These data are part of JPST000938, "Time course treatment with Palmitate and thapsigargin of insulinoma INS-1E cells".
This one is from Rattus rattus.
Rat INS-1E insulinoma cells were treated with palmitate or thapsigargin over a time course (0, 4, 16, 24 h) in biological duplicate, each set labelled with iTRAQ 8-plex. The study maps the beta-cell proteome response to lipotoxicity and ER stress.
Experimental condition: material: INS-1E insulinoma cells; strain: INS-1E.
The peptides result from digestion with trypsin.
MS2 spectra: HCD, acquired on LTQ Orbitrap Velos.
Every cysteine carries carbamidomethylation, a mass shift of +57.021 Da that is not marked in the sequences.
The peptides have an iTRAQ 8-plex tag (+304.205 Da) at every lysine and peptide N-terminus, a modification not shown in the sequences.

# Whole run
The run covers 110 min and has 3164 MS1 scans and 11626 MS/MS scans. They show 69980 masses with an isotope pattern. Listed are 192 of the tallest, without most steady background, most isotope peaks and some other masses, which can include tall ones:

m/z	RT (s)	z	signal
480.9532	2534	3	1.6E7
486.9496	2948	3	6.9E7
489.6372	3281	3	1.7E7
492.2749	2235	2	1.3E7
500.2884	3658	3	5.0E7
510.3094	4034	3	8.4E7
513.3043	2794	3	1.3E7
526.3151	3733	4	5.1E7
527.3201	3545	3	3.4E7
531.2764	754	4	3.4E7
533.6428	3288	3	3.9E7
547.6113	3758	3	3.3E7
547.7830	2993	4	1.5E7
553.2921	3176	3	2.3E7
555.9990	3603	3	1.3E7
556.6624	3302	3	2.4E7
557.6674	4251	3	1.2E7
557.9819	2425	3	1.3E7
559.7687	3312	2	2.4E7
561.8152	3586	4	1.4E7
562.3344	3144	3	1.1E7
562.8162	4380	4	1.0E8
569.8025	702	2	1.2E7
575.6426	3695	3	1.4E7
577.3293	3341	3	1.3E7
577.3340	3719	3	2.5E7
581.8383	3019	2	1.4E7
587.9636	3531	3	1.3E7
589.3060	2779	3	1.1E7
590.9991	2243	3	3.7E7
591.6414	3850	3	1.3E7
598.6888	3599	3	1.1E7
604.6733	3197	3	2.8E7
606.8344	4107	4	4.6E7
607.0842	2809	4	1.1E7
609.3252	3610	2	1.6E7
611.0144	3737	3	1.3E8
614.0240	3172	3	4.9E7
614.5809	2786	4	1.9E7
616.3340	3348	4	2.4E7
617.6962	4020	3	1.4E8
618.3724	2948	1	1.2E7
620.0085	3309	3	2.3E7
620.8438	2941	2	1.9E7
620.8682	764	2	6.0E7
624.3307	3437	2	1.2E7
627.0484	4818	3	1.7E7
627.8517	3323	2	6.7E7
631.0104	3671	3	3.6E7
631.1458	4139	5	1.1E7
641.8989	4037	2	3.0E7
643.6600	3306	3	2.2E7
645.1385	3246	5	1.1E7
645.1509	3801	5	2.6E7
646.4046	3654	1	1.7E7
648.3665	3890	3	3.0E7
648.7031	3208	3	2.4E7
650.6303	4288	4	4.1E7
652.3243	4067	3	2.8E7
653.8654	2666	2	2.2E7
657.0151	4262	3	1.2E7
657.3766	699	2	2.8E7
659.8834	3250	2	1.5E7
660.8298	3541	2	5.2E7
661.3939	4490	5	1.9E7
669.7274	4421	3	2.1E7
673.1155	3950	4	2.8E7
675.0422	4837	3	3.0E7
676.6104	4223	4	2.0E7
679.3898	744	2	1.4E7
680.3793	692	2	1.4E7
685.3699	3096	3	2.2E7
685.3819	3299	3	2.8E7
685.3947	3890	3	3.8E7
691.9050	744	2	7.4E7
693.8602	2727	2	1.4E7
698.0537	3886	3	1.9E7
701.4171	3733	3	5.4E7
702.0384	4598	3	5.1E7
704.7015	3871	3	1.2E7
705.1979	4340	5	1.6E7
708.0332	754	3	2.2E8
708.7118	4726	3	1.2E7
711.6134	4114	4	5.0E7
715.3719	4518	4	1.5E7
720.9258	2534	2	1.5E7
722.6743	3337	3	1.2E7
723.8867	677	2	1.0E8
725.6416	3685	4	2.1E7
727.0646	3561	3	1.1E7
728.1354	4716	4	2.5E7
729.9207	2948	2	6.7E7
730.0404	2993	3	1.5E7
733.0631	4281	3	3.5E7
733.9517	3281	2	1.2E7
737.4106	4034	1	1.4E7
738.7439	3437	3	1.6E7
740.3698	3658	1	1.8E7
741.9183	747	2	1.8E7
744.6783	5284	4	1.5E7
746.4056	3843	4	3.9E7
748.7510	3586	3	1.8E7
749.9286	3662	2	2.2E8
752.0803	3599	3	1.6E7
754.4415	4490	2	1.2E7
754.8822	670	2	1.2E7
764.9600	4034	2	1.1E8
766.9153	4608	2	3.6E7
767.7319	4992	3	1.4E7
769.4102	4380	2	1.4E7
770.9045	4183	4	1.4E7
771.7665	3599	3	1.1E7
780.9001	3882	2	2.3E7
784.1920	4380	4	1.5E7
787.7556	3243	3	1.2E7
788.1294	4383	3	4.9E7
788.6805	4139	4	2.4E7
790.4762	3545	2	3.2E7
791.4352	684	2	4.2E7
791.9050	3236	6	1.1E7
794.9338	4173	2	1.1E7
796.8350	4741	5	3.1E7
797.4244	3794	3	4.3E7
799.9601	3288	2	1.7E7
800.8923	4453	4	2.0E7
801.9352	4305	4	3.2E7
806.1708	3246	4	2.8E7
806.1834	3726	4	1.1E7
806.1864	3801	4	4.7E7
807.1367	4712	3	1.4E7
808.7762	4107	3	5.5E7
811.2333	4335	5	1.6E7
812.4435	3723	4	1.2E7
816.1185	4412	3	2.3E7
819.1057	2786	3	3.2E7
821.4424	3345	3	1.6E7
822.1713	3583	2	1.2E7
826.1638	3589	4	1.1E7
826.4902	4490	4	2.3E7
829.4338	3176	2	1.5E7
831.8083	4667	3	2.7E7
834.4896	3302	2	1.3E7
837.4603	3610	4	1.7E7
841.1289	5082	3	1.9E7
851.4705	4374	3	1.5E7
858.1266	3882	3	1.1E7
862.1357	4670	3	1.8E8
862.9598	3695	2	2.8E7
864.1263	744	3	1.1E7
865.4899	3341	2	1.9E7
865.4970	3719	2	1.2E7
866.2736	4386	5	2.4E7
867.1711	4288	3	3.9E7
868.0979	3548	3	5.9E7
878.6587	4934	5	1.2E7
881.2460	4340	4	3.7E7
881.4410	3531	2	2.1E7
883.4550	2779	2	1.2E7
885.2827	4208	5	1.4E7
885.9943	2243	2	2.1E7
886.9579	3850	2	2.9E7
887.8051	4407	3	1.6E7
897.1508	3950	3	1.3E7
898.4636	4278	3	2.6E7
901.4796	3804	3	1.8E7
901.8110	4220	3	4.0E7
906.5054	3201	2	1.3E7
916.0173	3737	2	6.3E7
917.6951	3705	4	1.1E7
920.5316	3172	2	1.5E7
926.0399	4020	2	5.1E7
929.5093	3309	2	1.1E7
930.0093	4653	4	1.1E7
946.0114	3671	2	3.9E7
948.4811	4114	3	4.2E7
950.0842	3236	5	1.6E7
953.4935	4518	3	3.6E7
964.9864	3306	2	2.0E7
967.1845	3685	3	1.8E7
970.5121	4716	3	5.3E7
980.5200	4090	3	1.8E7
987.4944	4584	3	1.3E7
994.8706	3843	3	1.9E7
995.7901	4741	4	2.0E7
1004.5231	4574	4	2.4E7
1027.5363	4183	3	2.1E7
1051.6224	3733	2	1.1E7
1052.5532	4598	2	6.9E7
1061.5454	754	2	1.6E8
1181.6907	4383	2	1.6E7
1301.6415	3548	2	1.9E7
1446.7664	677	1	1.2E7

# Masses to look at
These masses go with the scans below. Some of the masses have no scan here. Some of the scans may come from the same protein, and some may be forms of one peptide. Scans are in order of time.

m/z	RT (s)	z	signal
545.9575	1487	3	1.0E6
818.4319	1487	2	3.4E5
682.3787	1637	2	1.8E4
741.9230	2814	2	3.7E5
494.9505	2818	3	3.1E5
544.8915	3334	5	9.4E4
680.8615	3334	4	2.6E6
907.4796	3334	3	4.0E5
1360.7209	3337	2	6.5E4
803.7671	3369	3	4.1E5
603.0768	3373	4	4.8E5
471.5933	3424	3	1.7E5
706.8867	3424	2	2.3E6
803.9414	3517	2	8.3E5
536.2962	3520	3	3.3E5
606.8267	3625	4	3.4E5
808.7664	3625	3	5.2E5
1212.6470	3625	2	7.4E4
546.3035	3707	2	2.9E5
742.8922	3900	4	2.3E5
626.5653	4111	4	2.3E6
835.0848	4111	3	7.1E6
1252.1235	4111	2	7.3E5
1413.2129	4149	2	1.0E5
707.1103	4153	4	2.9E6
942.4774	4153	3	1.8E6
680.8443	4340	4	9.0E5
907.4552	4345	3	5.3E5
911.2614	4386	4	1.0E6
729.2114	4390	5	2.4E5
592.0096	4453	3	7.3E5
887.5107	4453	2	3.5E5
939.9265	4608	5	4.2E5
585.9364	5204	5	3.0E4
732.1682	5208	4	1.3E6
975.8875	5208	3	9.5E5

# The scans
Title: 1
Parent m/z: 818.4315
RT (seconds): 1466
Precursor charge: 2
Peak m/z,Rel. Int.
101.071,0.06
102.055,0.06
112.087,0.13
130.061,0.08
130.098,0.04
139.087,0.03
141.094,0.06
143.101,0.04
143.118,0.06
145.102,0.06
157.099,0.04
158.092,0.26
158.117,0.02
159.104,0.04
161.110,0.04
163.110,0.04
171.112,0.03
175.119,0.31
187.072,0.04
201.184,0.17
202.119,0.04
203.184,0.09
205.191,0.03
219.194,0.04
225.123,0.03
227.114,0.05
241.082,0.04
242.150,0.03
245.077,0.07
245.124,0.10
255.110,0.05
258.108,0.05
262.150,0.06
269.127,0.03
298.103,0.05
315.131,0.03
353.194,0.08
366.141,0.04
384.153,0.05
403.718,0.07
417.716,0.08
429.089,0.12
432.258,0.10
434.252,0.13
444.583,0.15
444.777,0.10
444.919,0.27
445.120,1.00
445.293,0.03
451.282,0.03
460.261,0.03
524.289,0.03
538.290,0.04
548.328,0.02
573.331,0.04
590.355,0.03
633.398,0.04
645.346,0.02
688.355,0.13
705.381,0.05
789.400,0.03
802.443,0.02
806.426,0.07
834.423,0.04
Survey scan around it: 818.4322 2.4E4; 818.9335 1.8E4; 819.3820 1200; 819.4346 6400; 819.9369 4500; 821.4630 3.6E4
Candidate: ERDELQEGLSR (confident)
Peaks accounted for: 175.119 is y1 | 262.150 is y2 | 432.258 is y4 | 802.443 is y7 | 434.252 is b1 | 590.355 is b2 | 705.381 is b3 | 834.423 is b4 | 538.290 is b6(2+) | 158.092 is y1-17 | 245.124 is y2-17 | 573.331 is b2-17 | 688.355 is b3-17 | 806.426 is a4 | 315.131 is QEG internal | 101.071 is Q immonium | 102.055 is E immonium | 112.087 is R-17 immonium

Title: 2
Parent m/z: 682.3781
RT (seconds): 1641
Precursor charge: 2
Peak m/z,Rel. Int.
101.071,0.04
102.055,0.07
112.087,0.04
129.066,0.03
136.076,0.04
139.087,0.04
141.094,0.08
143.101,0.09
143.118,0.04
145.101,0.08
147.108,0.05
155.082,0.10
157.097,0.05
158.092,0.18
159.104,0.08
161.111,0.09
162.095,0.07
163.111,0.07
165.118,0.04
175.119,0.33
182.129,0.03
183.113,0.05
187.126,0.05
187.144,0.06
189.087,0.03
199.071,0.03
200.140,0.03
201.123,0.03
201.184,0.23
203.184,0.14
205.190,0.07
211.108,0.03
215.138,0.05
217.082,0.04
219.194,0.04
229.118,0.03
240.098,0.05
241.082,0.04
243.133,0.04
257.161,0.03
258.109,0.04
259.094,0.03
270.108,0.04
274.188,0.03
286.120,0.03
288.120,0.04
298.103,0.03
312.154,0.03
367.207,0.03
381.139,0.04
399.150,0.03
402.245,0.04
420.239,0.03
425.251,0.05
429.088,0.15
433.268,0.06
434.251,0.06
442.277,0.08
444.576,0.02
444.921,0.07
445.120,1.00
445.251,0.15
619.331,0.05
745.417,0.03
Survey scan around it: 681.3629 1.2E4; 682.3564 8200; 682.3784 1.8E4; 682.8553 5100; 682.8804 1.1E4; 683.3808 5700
Candidate: QADTLEQVR (confident)
Peaks accounted for: 175.119 is y1 | 274.188 is y2 | 402.245 is y3 | 745.417 is y6 | 433.268 is b1 | 619.331 is b3 | 158.092 is y1-17 | 257.161 is y2-17 | 101.071 is Q immonium | 102.055 is E immonium | 112.087 is R-17 immonium

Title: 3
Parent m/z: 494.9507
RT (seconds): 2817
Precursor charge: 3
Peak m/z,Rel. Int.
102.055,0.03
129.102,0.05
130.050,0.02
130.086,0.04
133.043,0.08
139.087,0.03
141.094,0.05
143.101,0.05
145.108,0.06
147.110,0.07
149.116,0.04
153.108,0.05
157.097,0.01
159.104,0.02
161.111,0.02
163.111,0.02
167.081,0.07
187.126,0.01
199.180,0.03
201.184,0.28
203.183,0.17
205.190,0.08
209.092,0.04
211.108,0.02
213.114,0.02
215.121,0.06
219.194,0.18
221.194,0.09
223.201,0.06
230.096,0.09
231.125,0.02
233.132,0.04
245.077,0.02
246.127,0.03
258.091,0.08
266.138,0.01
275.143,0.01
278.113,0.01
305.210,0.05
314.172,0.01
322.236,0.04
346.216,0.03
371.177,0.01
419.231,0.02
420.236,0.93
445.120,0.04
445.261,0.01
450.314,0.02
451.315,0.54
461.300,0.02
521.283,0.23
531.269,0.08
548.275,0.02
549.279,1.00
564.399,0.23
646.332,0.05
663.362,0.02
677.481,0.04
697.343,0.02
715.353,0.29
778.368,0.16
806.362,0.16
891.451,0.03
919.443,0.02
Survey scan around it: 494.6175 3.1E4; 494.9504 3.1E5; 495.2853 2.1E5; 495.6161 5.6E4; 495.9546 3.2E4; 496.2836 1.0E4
Candidate: DEPCLLK (probable)
Peaks accounted for: 451.315 is y1 | 564.399 is y2 | 677.481 is y3 | 420.236 is b1 | 549.279 is b2 | 646.332 is b3 | 806.362 is b4 | 919.443 is b5 | 531.269 is b2-18 | 521.283 is a2 | 778.368 is a4 | 891.451 is a5 | 230.096 is PC-28 internal | 258.091 is PC internal | 371.177 is PCL internal | 102.055 is E immonium | 133.043 is C(cam) immonium | 305.210 is cleaved tag

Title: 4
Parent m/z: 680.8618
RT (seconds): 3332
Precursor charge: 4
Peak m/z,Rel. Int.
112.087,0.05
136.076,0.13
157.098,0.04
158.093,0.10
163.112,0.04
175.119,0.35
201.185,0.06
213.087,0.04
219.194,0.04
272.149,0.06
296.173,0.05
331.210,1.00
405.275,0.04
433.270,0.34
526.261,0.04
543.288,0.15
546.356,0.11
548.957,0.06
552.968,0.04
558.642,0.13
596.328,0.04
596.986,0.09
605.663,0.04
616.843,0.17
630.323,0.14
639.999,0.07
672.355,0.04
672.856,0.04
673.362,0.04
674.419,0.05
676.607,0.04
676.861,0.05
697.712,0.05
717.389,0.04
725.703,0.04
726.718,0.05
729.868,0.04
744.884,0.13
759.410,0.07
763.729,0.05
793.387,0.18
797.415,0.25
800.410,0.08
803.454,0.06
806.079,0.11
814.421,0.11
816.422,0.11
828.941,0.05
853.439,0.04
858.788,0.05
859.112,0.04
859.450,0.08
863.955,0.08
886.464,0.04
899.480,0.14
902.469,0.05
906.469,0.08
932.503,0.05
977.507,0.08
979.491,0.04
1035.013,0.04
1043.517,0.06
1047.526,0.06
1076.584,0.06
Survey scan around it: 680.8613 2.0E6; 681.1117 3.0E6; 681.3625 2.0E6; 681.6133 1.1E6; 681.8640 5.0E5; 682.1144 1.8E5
Candidate: QLQEEDRGIDRVAIYSPDGVR (confident)
Peaks accounted for: 175.119 is y1 | 331.210 is y3 | 543.288 is y5 | 272.149 is y5(2+) | 630.323 is y6 | 793.387 is y7 | 906.469 is y8 | 977.507 is y9 | 1076.584 is y10 | 616.843 is y11(2+) | 759.410 is y14(2+) | 558.642 is y15(3+) | 596.986 is y16(3+) | 639.999 is y17(3+) | 725.703 is y19(3+) | 433.270 is b1 | 546.356 is b2 | 674.419 is b3 | 803.454 is b4 | 932.503 is b5 | 1047.526 is b6 | 744.884 is b10(2+) | 548.957 is b11(3+) | 605.663 is b13(3+) | 697.712 is b15(3+) | 726.718 is b16(3+) | 797.415 is b18(3+) | 816.422 is b19(3+) | 158.093 is y1-17 | 526.261 is y5-17 | 828.941 is y15-17(2+) | 886.464 is y16-17(2+) | 814.421 is b11-17(2+) | 863.955 is b12-17(2+) | 899.480 is b13-17(2+) | 405.275 is a1 | 676.607 is parent-17(4+) | 157.098 is GV internal | 213.087 is PD internal | 112.087 is R-17 immonium | 136.076 is Y immonium | 676.861 is parent-17(4+) M+1

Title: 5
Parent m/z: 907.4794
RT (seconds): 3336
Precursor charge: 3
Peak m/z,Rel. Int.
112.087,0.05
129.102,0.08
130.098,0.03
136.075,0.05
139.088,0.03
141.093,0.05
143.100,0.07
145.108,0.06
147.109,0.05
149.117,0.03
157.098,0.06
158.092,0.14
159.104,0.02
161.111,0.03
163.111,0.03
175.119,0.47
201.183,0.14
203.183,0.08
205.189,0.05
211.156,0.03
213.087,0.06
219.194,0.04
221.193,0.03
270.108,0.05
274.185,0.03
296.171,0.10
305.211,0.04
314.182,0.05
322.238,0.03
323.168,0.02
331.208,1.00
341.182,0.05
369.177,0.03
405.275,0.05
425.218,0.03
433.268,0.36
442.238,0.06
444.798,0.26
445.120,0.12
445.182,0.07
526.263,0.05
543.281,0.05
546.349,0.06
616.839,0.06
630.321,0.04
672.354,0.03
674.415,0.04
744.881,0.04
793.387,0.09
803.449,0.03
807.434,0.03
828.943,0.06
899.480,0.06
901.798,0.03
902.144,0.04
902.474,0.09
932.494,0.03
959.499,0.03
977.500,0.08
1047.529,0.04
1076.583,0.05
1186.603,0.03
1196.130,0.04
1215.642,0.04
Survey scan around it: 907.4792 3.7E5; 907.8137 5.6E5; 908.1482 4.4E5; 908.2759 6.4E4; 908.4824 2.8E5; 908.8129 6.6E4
Same neutral mass as scan 4, in a different charge state and at about the same time. Shared peaks include that scan's y1, y3, y5, y6, y7, y9, y10 and y11(2+).
Candidate: QLQEEDRGIDRVAIYSPDGVR (confident)
Peaks accounted for: 175.119 is y1 | 274.185 is y2 | 331.208 is y3 | 543.281 is y5 | 630.321 is y6 | 793.387 is y7 | 977.500 is y9 | 1076.583 is y10 | 616.839 is y11(2+) | 959.499 is y17(2+) | 433.268 is b1 | 546.349 is b2 | 674.415 is b3 | 803.449 is b4 | 932.494 is b5 | 1047.529 is b6 | 744.881 is b10(2+) | 158.092 is y1-17 | 314.182 is y3-17 | 526.263 is y5-17 | 1215.642 is y11-17 | 828.943 is y15-17(2+) | 1186.603 is b7-17 | 899.480 is b13-17(2+) | 405.275 is a1 | 901.798 is parent-17(3+) | 129.102 is GV-28 internal | 157.098 is GV internal | 213.087 is PD internal | 270.108 is PDG internal | 369.177 is PDGV internal | 442.238 is DRGI internal | 112.087 is R-17 immonium | 136.075 is Y immonium | 305.211 is cleaved tag | 902.144 is parent-17(3+) M+1 | 902.474 is parent-17(3+) M+2

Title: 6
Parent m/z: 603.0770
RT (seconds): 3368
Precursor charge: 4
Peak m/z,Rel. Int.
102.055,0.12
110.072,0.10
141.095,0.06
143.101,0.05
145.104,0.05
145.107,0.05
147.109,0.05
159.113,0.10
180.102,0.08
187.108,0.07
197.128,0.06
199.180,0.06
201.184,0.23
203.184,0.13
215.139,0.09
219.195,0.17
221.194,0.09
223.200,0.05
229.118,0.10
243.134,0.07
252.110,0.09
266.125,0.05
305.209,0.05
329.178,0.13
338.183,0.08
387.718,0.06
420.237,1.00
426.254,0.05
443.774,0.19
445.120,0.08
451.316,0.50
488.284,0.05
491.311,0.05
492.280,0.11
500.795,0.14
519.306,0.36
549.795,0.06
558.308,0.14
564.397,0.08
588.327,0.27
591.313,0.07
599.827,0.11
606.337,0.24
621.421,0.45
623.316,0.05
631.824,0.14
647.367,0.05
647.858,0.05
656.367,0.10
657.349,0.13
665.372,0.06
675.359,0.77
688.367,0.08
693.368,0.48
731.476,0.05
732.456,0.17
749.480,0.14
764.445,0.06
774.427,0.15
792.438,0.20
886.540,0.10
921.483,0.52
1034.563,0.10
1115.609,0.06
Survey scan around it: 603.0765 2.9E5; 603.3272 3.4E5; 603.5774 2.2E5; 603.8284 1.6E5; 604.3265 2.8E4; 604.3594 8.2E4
Candidate: DVSSVELLM(+15.99)N(+0.98)NHQGIK (probable) or DVSSVELLM(+15.99)NN(+0.98)HQGIK (unlikely)
Same sequence; the site is what is uncertain.
Peaks accounted for (top candidate): 451.316 is y1 | 564.397 is y2 | 621.421 is y3 | 749.480 is y4 | 886.540 is y5 | 443.774 is y5(2+) | 500.795 is y6(2+) | 1115.609 is y7 | 558.308 is y7(2+) | 631.824 is y8(2+) | 688.367 is y9(2+) | 420.237 is b1 | 519.306 is b2 | 606.337 is b3 | 693.368 is b4 | 792.438 is b5 | 921.483 is b6 | 1034.563 is b7 | 731.476 is y4-18 | 732.456 is y4-17 | 492.280 is y6-17(2+) | 549.795 is y7-17(2+) | 599.827 is y8-64(2+) | 623.316 is y8-17(2+) | 656.367 is y9-64(2+) | 588.327 is b3-18 | 675.359 is b4-18 | 774.427 is b5-18 | 491.311 is a2 | 665.372 is a4 | 764.445 is a5 | 159.113 is VS-28 internal | 187.108 is VS internal | 215.139 is EL-28 internal | 229.118 is VE internal | 243.134 is EL internal | 252.110 is NH internal | 266.125 is HQ internal | 102.055 is E immonium | 110.072 is H immonium | 305.209 is cleaved tag

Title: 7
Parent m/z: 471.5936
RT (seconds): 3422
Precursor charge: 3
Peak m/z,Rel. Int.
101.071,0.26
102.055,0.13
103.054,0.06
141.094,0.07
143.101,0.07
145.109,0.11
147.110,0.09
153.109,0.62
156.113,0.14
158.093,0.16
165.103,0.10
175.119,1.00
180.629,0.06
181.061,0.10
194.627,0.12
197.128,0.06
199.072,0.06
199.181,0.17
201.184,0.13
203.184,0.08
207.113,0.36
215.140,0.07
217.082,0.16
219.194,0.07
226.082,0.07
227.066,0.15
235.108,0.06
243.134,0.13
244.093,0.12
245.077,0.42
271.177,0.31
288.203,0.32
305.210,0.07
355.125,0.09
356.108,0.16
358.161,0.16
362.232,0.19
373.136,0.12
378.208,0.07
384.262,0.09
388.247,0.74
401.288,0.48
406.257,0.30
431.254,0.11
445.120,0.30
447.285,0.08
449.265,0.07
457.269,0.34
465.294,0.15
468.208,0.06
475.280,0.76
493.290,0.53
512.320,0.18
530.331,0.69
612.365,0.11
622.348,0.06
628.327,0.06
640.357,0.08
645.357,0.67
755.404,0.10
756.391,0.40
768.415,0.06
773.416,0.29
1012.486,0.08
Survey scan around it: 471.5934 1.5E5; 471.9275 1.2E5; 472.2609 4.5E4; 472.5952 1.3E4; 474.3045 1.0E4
Candidate: TSFQDELIR (confident)
Peaks accounted for: 175.119 is y1 | 288.203 is y2 | 401.288 is y3 | 530.331 is y4 | 645.357 is y5 | 773.416 is y6 | 406.257 is b1 | 493.290 is b2 | 640.357 is b3 | 768.415 is b4 | 1012.486 is b6 | 158.093 is y1-17 | 271.177 is y2-17 | 384.262 is y3-17 | 512.320 is y4-18 | 628.327 is y5-17 | 755.404 is y6-18 | 756.391 is y6-17 | 378.208 is y6-18(2+) | 475.280 is b2-18 | 622.348 is b3-18 | 465.294 is a2 | 612.365 is a3 | 207.113 is SF-28 internal | 215.140 is EL-28 internal | 217.082 is DE-28 internal | 227.066 is DE-18 internal | 235.108 is SF internal | 243.134 is EL internal | 244.093 is QD internal | 245.077 is DE internal | 355.125 is QDE-18 internal | 358.161 is DEL internal | 373.136 is QDE internal | 101.071 is Q immonium | 102.055 is E immonium | 305.210 is cleaved tag

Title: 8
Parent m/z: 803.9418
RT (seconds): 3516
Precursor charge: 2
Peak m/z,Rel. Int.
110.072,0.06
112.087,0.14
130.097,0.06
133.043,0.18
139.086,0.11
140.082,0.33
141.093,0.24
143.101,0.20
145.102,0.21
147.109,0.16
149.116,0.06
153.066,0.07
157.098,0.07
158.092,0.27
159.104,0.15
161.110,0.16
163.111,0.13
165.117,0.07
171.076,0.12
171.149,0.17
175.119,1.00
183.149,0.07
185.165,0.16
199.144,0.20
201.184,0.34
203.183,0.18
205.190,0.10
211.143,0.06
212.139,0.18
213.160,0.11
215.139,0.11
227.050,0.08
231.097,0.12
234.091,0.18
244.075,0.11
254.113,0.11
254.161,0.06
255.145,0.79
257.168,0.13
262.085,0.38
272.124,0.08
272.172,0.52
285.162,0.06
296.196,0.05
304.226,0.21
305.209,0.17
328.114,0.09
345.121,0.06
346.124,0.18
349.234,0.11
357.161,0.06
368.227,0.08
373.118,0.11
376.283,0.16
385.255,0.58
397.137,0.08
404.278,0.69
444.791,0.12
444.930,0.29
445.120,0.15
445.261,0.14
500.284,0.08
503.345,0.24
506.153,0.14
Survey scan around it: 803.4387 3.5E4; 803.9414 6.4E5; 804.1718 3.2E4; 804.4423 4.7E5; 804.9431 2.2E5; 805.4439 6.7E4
Candidate: VVITCTEDLPR (confident)
Peaks accounted for: 175.119 is y1 | 272.172 is y2 | 385.255 is y3 | 500.284 is y4 | 404.278 is b1 | 503.345 is b2 | 158.092 is y1-17 | 254.161 is y2-18 | 255.145 is y2-17 | 368.227 is y3-17 | 376.283 is a1 | 328.114 is TED-18 internal | 346.124 is TED internal | 506.153 is CTED internal | 112.087 is R-17 immonium | 133.043 is C(cam) immonium | 305.209 is cleaved tag

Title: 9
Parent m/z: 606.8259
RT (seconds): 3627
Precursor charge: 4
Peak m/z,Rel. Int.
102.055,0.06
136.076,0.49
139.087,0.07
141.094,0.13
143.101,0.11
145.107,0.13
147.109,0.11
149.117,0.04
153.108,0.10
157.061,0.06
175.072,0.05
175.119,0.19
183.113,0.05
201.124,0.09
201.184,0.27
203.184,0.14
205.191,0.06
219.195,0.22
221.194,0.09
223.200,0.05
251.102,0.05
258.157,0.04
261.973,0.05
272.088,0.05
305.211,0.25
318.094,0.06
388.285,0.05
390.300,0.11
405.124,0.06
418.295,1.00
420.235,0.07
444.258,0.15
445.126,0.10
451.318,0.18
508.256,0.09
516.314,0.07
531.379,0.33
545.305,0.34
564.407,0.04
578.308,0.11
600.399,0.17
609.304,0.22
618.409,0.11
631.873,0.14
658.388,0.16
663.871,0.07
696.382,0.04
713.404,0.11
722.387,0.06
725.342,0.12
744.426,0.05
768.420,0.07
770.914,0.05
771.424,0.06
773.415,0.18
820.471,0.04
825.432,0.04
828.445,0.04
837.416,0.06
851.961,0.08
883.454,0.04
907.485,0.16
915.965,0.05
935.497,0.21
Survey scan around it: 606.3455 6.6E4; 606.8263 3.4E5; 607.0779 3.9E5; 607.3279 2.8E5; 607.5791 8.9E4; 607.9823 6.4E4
Candidate: ILSSDDYGKDLTSVM(+15.99)R (confident)
Peaks accounted for: 175.119 is y1 | 508.256 is y4 | 609.304 is y5 | 722.387 is y6 | 837.416 is y7 | 663.871 is y9(2+) | 418.295 is b1 | 531.379 is b2 | 618.409 is b3 | 820.471 is b5 | 935.497 is b6 | 851.961 is b10(2+) | 258.157 is y2-64 | 444.258 is y4-64 | 545.305 is y5-64 | 658.388 is y6-64 | 773.415 is y7-64 | 631.873 is y9-64(2+) | 600.399 is b3-18 | 390.300 is a1 | 157.061 is SS-18 internal | 175.072 is SS internal | 183.113 is LS-18 internal | 201.124 is LS internal | 318.094 is SDD internal | 405.124 is SSDD internal | 768.420 is DYGK internal | 136.076 is Y immonium | 305.211 is cleaved tag

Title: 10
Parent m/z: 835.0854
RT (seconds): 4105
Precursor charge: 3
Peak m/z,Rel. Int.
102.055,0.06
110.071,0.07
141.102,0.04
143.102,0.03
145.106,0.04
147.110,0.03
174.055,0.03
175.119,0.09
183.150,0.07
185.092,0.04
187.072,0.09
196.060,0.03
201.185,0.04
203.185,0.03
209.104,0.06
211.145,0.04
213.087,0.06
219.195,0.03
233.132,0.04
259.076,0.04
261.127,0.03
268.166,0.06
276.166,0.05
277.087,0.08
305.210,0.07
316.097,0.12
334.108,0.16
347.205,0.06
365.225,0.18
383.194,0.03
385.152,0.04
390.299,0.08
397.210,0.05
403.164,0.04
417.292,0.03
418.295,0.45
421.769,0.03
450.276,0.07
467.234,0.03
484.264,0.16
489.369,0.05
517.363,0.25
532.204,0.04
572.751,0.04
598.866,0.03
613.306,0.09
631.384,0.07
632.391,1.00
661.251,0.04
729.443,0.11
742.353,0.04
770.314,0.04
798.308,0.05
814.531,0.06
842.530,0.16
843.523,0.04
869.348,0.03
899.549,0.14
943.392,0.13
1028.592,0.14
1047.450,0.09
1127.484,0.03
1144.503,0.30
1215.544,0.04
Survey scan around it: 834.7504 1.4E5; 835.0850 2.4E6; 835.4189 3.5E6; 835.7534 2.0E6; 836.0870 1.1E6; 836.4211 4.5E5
Candidate: LVDPLGEM(+15.99)LAPSW(+31.99)EEHATR (probable)
Peaks accounted for: 175.119 is y1 | 276.166 is y2 | 347.205 is y3 | 484.264 is y4 | 613.306 is y5 | 742.353 is y6 | 1047.450 is y8 | 1144.503 is y9 | 572.751 is y9(2+) | 1215.544 is y10 | 418.295 is b1 | 517.363 is b2 | 632.391 is b3 | 729.443 is b4 | 842.530 is b5 | 899.549 is b6 | 1028.592 is b7 | 467.234 is y4-17 | 943.392 is y7-17 | 1127.484 is y9-17 | 390.299 is a1 | 489.369 is a2 | 814.531 is a5 | 183.150 is PL-28 internal | 185.092 is PS internal | 187.072 is GE internal | 209.104 is HA internal | 211.145 is PL internal | 213.087 is DP internal | 233.132 is M(+15.99)L-28 internal | 259.076 is EM(+15.99)-18 internal | 261.127 is M(+15.99)L internal | 268.166 is PLG internal | 277.087 is EM(+15.99) internal | 316.097 is GEM(+15.99)-18 internal | 334.108 is GEM(+15.99) internal | 383.194 is DPLG internal | 385.152 is PSW(+31.99)-18 internal | 397.210 is PLGE internal | 403.164 is PSW(+31.99) internal | 532.204 is PSW(+31.99)E internal | 661.251 is PSW(+31.99)EE internal | 798.308 is PSW(+31.99)EEH internal | 102.055 is E immonium | 110.071 is H immonium | 305.210 is cleaved tag | 843.523 is b5 M+1

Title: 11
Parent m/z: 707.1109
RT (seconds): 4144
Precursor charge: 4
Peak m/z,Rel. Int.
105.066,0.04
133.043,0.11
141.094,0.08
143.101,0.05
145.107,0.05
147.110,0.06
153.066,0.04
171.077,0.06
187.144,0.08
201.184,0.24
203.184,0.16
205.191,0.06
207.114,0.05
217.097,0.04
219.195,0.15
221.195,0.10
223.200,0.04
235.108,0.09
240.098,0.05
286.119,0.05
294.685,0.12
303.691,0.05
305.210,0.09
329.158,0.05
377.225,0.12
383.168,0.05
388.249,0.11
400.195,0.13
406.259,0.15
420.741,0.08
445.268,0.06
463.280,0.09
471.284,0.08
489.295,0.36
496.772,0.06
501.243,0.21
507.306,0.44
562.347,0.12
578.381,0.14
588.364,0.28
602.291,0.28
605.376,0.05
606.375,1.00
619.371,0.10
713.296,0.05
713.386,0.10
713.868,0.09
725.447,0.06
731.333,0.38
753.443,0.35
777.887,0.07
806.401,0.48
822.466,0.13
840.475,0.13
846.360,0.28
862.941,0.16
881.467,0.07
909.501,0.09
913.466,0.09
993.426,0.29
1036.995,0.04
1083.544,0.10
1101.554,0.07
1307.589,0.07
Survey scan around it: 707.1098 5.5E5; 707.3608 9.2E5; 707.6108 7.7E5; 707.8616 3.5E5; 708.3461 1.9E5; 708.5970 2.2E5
Candidate: TTVFSCTLGEKFDETTAD(-18.01)GR (probable)
Peaks accounted for: 329.158 is y3 | 400.195 is y4 | 501.243 is y5 | 602.291 is y6 | 731.333 is y7 | 846.360 is y8 | 993.426 is y9 | 777.887 is y11(2+) | 806.401 is y12(2+) | 862.941 is y13(2+) | 913.466 is y14(2+) | 1036.995 is y16(2+) | 406.259 is b1 | 507.306 is b2 | 606.375 is b3 | 753.443 is b4 | 840.475 is b5 | 1101.554 is b7 | 383.168 is y4-17 | 489.295 is b2-18 | 588.364 is b3-18 | 822.466 is b5-18 | 1083.544 is b7-18 | 578.381 is a3 | 725.447 is a4 | 207.114 is FS-28 internal | 217.097 is FS-18 internal | 235.108 is FS internal | 562.347 is EK internal | 619.371 is GEK internal | 133.043 is C(cam) immonium | 305.210 is cleaved tag

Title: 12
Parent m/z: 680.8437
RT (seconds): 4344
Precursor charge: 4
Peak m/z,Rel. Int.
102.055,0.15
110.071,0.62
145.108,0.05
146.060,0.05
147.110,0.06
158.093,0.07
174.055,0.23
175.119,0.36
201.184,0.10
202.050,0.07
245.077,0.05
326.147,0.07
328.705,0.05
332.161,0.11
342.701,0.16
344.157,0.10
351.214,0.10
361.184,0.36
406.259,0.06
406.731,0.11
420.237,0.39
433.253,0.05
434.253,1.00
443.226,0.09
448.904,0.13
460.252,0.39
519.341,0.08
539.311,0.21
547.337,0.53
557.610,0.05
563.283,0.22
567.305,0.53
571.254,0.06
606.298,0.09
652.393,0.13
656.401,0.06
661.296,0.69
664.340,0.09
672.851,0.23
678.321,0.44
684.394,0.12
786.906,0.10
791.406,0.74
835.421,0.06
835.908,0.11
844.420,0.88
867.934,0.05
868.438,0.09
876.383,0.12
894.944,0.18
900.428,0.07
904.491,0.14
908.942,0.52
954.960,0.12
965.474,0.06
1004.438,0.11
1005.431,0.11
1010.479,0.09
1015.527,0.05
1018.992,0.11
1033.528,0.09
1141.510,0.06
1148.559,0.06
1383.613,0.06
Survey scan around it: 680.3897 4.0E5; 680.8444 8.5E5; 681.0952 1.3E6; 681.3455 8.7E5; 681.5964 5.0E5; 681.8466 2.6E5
Candidate: EIHQFNRDVEDEILW(+31.99)VGER (probable)
Peaks accounted for: 175.119 is y1 | 361.184 is y3 | 460.252 is y4 | 678.321 is y5 | 791.406 is y6 | 904.491 is y7 | 1033.528 is y8 | 1148.559 is y9 | 954.960 is y15(2+) | 1018.992 is y16(2+) | 434.253 is b1 | 547.337 is b2 | 684.394 is b3 | 342.701 is b3(2+) | 406.731 is b4(2+) | 672.851 is b8(2+) | 448.904 is b8(3+) | 786.906 is b10(2+) | 844.420 is b11(2+) | 563.283 is b11(3+) | 908.942 is b12(2+) | 606.298 is b12(3+) | 965.474 is b13(2+) | 158.093 is y1-17 | 344.157 is y3-17 | 443.226 is y4-17 | 661.296 is y5-17 | 1015.527 is y8-18 | 1010.479 is y16-17(2+) | 664.340 is b8-17(2+) | 835.421 is b11-18(2+) | 835.908 is b11-17(2+) | 900.428 is b12-17(2+) | 406.259 is a1 | 519.341 is a2 | 656.401 is a3 | 245.077 is ED internal | 332.161 is LW(+31.99) internal | 102.055 is E immonium | 110.071 is H immonium

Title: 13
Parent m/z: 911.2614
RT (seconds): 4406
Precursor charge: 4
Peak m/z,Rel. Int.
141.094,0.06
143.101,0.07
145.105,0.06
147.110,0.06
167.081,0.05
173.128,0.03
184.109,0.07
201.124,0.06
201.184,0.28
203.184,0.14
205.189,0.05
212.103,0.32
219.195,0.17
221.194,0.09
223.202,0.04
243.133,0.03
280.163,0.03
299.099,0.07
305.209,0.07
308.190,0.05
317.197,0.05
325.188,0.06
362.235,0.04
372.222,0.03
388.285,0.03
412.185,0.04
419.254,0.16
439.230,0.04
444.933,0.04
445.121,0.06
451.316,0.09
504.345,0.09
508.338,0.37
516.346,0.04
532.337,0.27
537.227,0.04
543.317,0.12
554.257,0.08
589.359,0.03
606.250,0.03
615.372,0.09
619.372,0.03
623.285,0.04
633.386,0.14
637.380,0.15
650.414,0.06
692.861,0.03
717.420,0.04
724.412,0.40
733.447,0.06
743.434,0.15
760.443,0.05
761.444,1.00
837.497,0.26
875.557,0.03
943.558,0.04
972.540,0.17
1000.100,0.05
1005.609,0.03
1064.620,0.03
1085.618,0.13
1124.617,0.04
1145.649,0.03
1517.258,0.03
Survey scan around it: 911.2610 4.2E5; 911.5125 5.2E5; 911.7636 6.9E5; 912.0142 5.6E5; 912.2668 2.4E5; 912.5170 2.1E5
Candidate: GGITQPNINDSLEITKLDSSIISEGK (confident)
Peaks accounted for: 451.316 is y1 | 508.338 is y2 | 637.380 is y3 | 724.412 is y4 | 837.497 is y5 | 943.558 is y12(2+) | 1000.100 is y13(2+) | 1064.620 is y14(2+) | 362.235 is b1 | 419.254 is b2 | 532.337 is b3 | 633.386 is b4 | 761.444 is b5 | 972.540 is b7 | 1085.618 is b8 | 1145.649 is b16(2+) | 619.372 is y3-18 | 615.372 is b4-18 | 743.434 is b5-18 | 504.345 is a3 | 733.447 is a5 | 173.128 is SL-28 internal | 184.109 is PN-28 internal | 201.124 is SL internal | 212.103 is PN internal | 243.133 is LE internal | 325.188 is PNI internal | 439.230 is PNIN internal | 554.257 is PNIND internal | 305.209 is cleaved tag

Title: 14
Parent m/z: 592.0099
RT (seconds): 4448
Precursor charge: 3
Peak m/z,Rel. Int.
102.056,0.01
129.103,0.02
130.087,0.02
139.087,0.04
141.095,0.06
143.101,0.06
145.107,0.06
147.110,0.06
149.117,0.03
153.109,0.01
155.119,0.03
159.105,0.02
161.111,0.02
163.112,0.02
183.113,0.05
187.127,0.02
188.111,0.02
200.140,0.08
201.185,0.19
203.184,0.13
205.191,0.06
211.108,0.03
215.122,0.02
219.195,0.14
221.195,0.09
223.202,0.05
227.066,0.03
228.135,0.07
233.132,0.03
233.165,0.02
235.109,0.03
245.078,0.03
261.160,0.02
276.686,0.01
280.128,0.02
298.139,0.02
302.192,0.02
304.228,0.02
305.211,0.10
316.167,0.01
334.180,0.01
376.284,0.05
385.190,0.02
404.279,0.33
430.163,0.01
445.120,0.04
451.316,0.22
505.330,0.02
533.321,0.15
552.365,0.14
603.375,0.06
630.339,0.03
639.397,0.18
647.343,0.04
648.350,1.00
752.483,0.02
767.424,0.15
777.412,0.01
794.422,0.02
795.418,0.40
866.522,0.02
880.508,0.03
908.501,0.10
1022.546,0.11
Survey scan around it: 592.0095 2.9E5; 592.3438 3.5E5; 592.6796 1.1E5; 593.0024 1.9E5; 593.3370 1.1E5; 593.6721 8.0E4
Candidate: VEDFLNLSTK (confident)
Peaks accounted for: 451.316 is y1 | 552.365 is y2 | 276.686 is y2(2+) | 639.397 is y3 | 752.483 is y4 | 866.522 is y5 | 404.279 is b1 | 533.321 is b2 | 648.350 is b3 | 795.418 is b4 | 908.501 is b5 | 1022.546 is b6 | 630.339 is b3-18 | 777.412 is b4-18 | 376.284 is a1 | 505.330 is a2 | 767.424 is a4 | 880.508 is a5 | 200.140 is LN-28 internal | 227.066 is ED-18 internal | 228.135 is LN internal | 233.165 is FL-28 internal | 245.078 is ED internal | 261.160 is FL internal | 102.056 is E immonium | 305.211 is cleaved tag

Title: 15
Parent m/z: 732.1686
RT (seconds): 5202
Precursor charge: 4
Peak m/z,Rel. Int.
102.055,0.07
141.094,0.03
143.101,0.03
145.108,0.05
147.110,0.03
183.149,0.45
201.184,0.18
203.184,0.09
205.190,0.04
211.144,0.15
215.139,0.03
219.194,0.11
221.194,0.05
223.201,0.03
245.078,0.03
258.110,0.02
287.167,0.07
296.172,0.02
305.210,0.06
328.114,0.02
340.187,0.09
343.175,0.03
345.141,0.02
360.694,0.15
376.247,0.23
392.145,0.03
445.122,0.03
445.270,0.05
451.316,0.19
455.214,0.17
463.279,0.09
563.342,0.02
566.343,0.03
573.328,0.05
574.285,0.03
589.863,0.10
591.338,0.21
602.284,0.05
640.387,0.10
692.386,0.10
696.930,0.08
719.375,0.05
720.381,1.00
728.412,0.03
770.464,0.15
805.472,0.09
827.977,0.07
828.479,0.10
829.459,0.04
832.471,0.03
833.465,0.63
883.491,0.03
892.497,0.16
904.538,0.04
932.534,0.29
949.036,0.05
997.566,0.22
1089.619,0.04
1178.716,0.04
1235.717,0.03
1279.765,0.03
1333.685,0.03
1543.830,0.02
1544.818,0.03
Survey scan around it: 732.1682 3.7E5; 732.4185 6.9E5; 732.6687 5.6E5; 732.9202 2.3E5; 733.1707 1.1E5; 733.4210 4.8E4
Candidate: ASQELVPIEDFITPVRFLDK (confident)
Peaks accounted for: 451.316 is y1 | 566.343 is y2 | 1178.716 is y7 | 589.863 is y7(2+) | 1279.765 is y8 | 640.387 is y8(2+) | 696.930 is y9(2+) | 770.464 is y10(2+) | 827.977 is y11(2+) | 892.497 is y12(2+) | 949.036 is y13(2+) | 997.566 is y14(2+) | 376.247 is b1 | 463.279 is b2 | 591.338 is b3 | 720.381 is b4 | 833.465 is b5 | 932.534 is b6 | 883.491 is y12-18(2+) | 445.270 is b2-18 | 573.328 is b3-18 | 563.342 is a3 | 692.386 is a4 | 805.472 is a5 | 904.538 is a6 | 183.149 is PI-28 internal | 211.144 is PI internal | 215.139 is IT internal | 245.078 is ED internal | 258.110 is QE internal | 340.187 is PIE internal | 345.141 is SQE internal | 392.145 is EDF internal | 455.214 is PIED internal | 602.284 is PIEDF internal | 728.412 is PVRFLD internal | 102.055 is E immonium | 305.210 is cleaved tag | 828.479 is y11(2+) M+1

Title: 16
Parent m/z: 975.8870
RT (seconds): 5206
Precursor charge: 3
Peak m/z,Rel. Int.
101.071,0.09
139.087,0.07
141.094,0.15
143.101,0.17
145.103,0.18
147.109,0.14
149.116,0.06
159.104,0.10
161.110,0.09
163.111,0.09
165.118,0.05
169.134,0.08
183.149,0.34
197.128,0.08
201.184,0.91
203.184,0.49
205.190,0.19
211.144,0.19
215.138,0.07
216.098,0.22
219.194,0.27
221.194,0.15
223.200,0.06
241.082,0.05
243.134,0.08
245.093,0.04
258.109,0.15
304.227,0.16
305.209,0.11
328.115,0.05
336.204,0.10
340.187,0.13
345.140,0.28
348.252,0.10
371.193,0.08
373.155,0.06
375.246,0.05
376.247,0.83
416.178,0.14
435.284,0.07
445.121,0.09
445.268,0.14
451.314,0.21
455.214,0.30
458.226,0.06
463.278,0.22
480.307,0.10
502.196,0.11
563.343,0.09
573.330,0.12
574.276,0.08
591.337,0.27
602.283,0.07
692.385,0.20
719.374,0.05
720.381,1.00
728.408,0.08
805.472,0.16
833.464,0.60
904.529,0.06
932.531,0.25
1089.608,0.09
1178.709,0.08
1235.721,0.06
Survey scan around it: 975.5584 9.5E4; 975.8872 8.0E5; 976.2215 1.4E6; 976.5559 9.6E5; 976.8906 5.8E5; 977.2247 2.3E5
The same neutral mass as scan 15, at another charge and at about the same time. The peaks in common include scan 15's b1, b2, b3, b4, b5, b6, y1 and y7.
Candidate: ASQELVPIEDFITPVRFLDK (probable)
Peaks accounted for: 451.314 is y1 | 1178.709 is y7 | 376.247 is b1 | 463.278 is b2 | 591.337 is b3 | 720.381 is b4 | 833.464 is b5 | 932.531 is b6 | 445.268 is b2-18 | 573.330 is b3-18 | 348.252 is a1 | 435.284 is a2 | 563.343 is a3 | 692.385 is a4 | 805.472 is a5 | 904.529 is a6 | 340.187 is PIE internal | 345.140 is SQE internal | 371.193 is QEL internal | 455.214 is PIED internal | 458.226 is SQEL internal | 602.283 is PIEDF internal | 728.408 is PVRFLD internal | 101.071 is Q immonium | 305.209 is cleaved tag

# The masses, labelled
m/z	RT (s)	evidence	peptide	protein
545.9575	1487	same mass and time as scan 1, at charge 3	ERDELQEGLSR	Rabep2
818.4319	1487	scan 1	ERDELQEGLSR	Rabep2
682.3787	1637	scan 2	QADTLEQVR	Rabep2
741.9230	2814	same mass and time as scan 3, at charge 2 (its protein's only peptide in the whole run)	DEPCLLK	Flnb (rests on one peptide)
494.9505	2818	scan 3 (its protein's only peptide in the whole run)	DEPCLLK	Flnb (rests on one peptide)
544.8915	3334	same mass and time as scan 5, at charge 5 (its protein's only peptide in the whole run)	QLQEEDRGIDRVAIYSPDGVR	Mcu (rests on one peptide)
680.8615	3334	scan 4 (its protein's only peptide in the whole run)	QLQEEDRGIDRVAIYSPDGVR	Mcu (rests on one peptide)
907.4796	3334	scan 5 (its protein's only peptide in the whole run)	QLQEEDRGIDRVAIYSPDGVR	Mcu (rests on one peptide)
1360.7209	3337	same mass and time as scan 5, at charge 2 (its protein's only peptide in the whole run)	QLQEEDRGIDRVAIYSPDGVR	Mcu (rests on one peptide)
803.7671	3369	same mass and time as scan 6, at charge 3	DVSSVELLM(+15.99)N(+0.98)NHQGIK (site uncertain)	Sptbn1
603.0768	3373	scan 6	DVSSVELLM(+15.99)N(+0.98)NHQGIK (site uncertain)	Sptbn1
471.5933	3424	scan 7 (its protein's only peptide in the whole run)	TSFQDELIR	Map9 (rests on one peptide)
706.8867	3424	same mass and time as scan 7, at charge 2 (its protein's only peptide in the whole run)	TSFQDELIR	Map9 (rests on one peptide)
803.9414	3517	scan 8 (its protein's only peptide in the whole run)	VVITCTEDLPR	Mdc1 (rests on one peptide)
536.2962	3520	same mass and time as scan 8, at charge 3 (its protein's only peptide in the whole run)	VVITCTEDLPR	Mdc1 (rests on one peptide)
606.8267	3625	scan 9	ILSSDDYGKDLTSVM(+15.99)R	Sptbn1
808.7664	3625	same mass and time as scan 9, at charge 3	ILSSDDYGKDLTSVM(+15.99)R	Sptbn1
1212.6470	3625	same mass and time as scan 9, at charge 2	ILSSDDYGKDLTSVM(+15.99)R	Sptbn1
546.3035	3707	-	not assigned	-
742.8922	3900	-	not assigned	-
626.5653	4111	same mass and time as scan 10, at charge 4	LVDPLGEM(+15.99)LAPSW(+31.99)EEHATR	Pgm3
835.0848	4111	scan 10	LVDPLGEM(+15.99)LAPSW(+31.99)EEHATR	Pgm3
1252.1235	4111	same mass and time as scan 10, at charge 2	LVDPLGEM(+15.99)LAPSW(+31.99)EEHATR	Pgm3
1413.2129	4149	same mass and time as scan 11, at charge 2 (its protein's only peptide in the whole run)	TTVFSCTLGEKFDETTAD(-18.01)GR	Fabp5 (rests on one peptide)
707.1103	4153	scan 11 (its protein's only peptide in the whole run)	TTVFSCTLGEKFDETTAD(-18.01)GR	Fabp5 (rests on one peptide)
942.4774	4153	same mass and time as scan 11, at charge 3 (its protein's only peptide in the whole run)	TTVFSCTLGEKFDETTAD(-18.01)GR	Fabp5 (rests on one peptide)
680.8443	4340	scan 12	EIHQFNRDVEDEILW(+31.99)VGER	Sptbn1
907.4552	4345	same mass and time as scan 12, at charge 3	EIHQFNRDVEDEILW(+31.99)VGER	Sptbn1
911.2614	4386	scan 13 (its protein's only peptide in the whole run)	GGITQPNINDSLEITKLDSSIISEGK	Cdc27 (rests on one peptide)
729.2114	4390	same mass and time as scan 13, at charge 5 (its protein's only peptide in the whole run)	GGITQPNINDSLEITKLDSSIISEGK	Cdc27 (rests on one peptide)
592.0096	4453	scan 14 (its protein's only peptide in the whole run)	VEDFLNLSTK	Eef1akmt2 (rests on one peptide)
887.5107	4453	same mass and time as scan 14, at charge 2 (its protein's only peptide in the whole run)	VEDFLNLSTK	Eef1akmt2 (rests on one peptide)
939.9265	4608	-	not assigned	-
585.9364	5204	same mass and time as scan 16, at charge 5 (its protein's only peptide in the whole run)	ASQELVPIEDFITPVRFLDK	Mrpl40 (rests on one peptide)
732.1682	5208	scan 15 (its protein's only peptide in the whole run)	ASQELVPIEDFITPVRFLDK	Mrpl40 (rests on one peptide)
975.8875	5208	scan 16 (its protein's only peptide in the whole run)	ASQELVPIEDFITPVRFLDK	Mrpl40 (rests on one peptide)

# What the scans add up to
- Scans 1 and 2: 2 peptides of Rab GTPase-binding effector protein 2 (Rabep2, Q62835, Rattus norvegicus). These scans cover residues 297-307 and 529-537 of its 554 residues.
- Scans 6, 9 and 12: 3 peptides of Spectrin beta chain (Sptbn1, A6JQC5, Rattus norvegicus). These scans cover residues 660-675, 1486-1504 and 1942-1957 of its 2363 residues.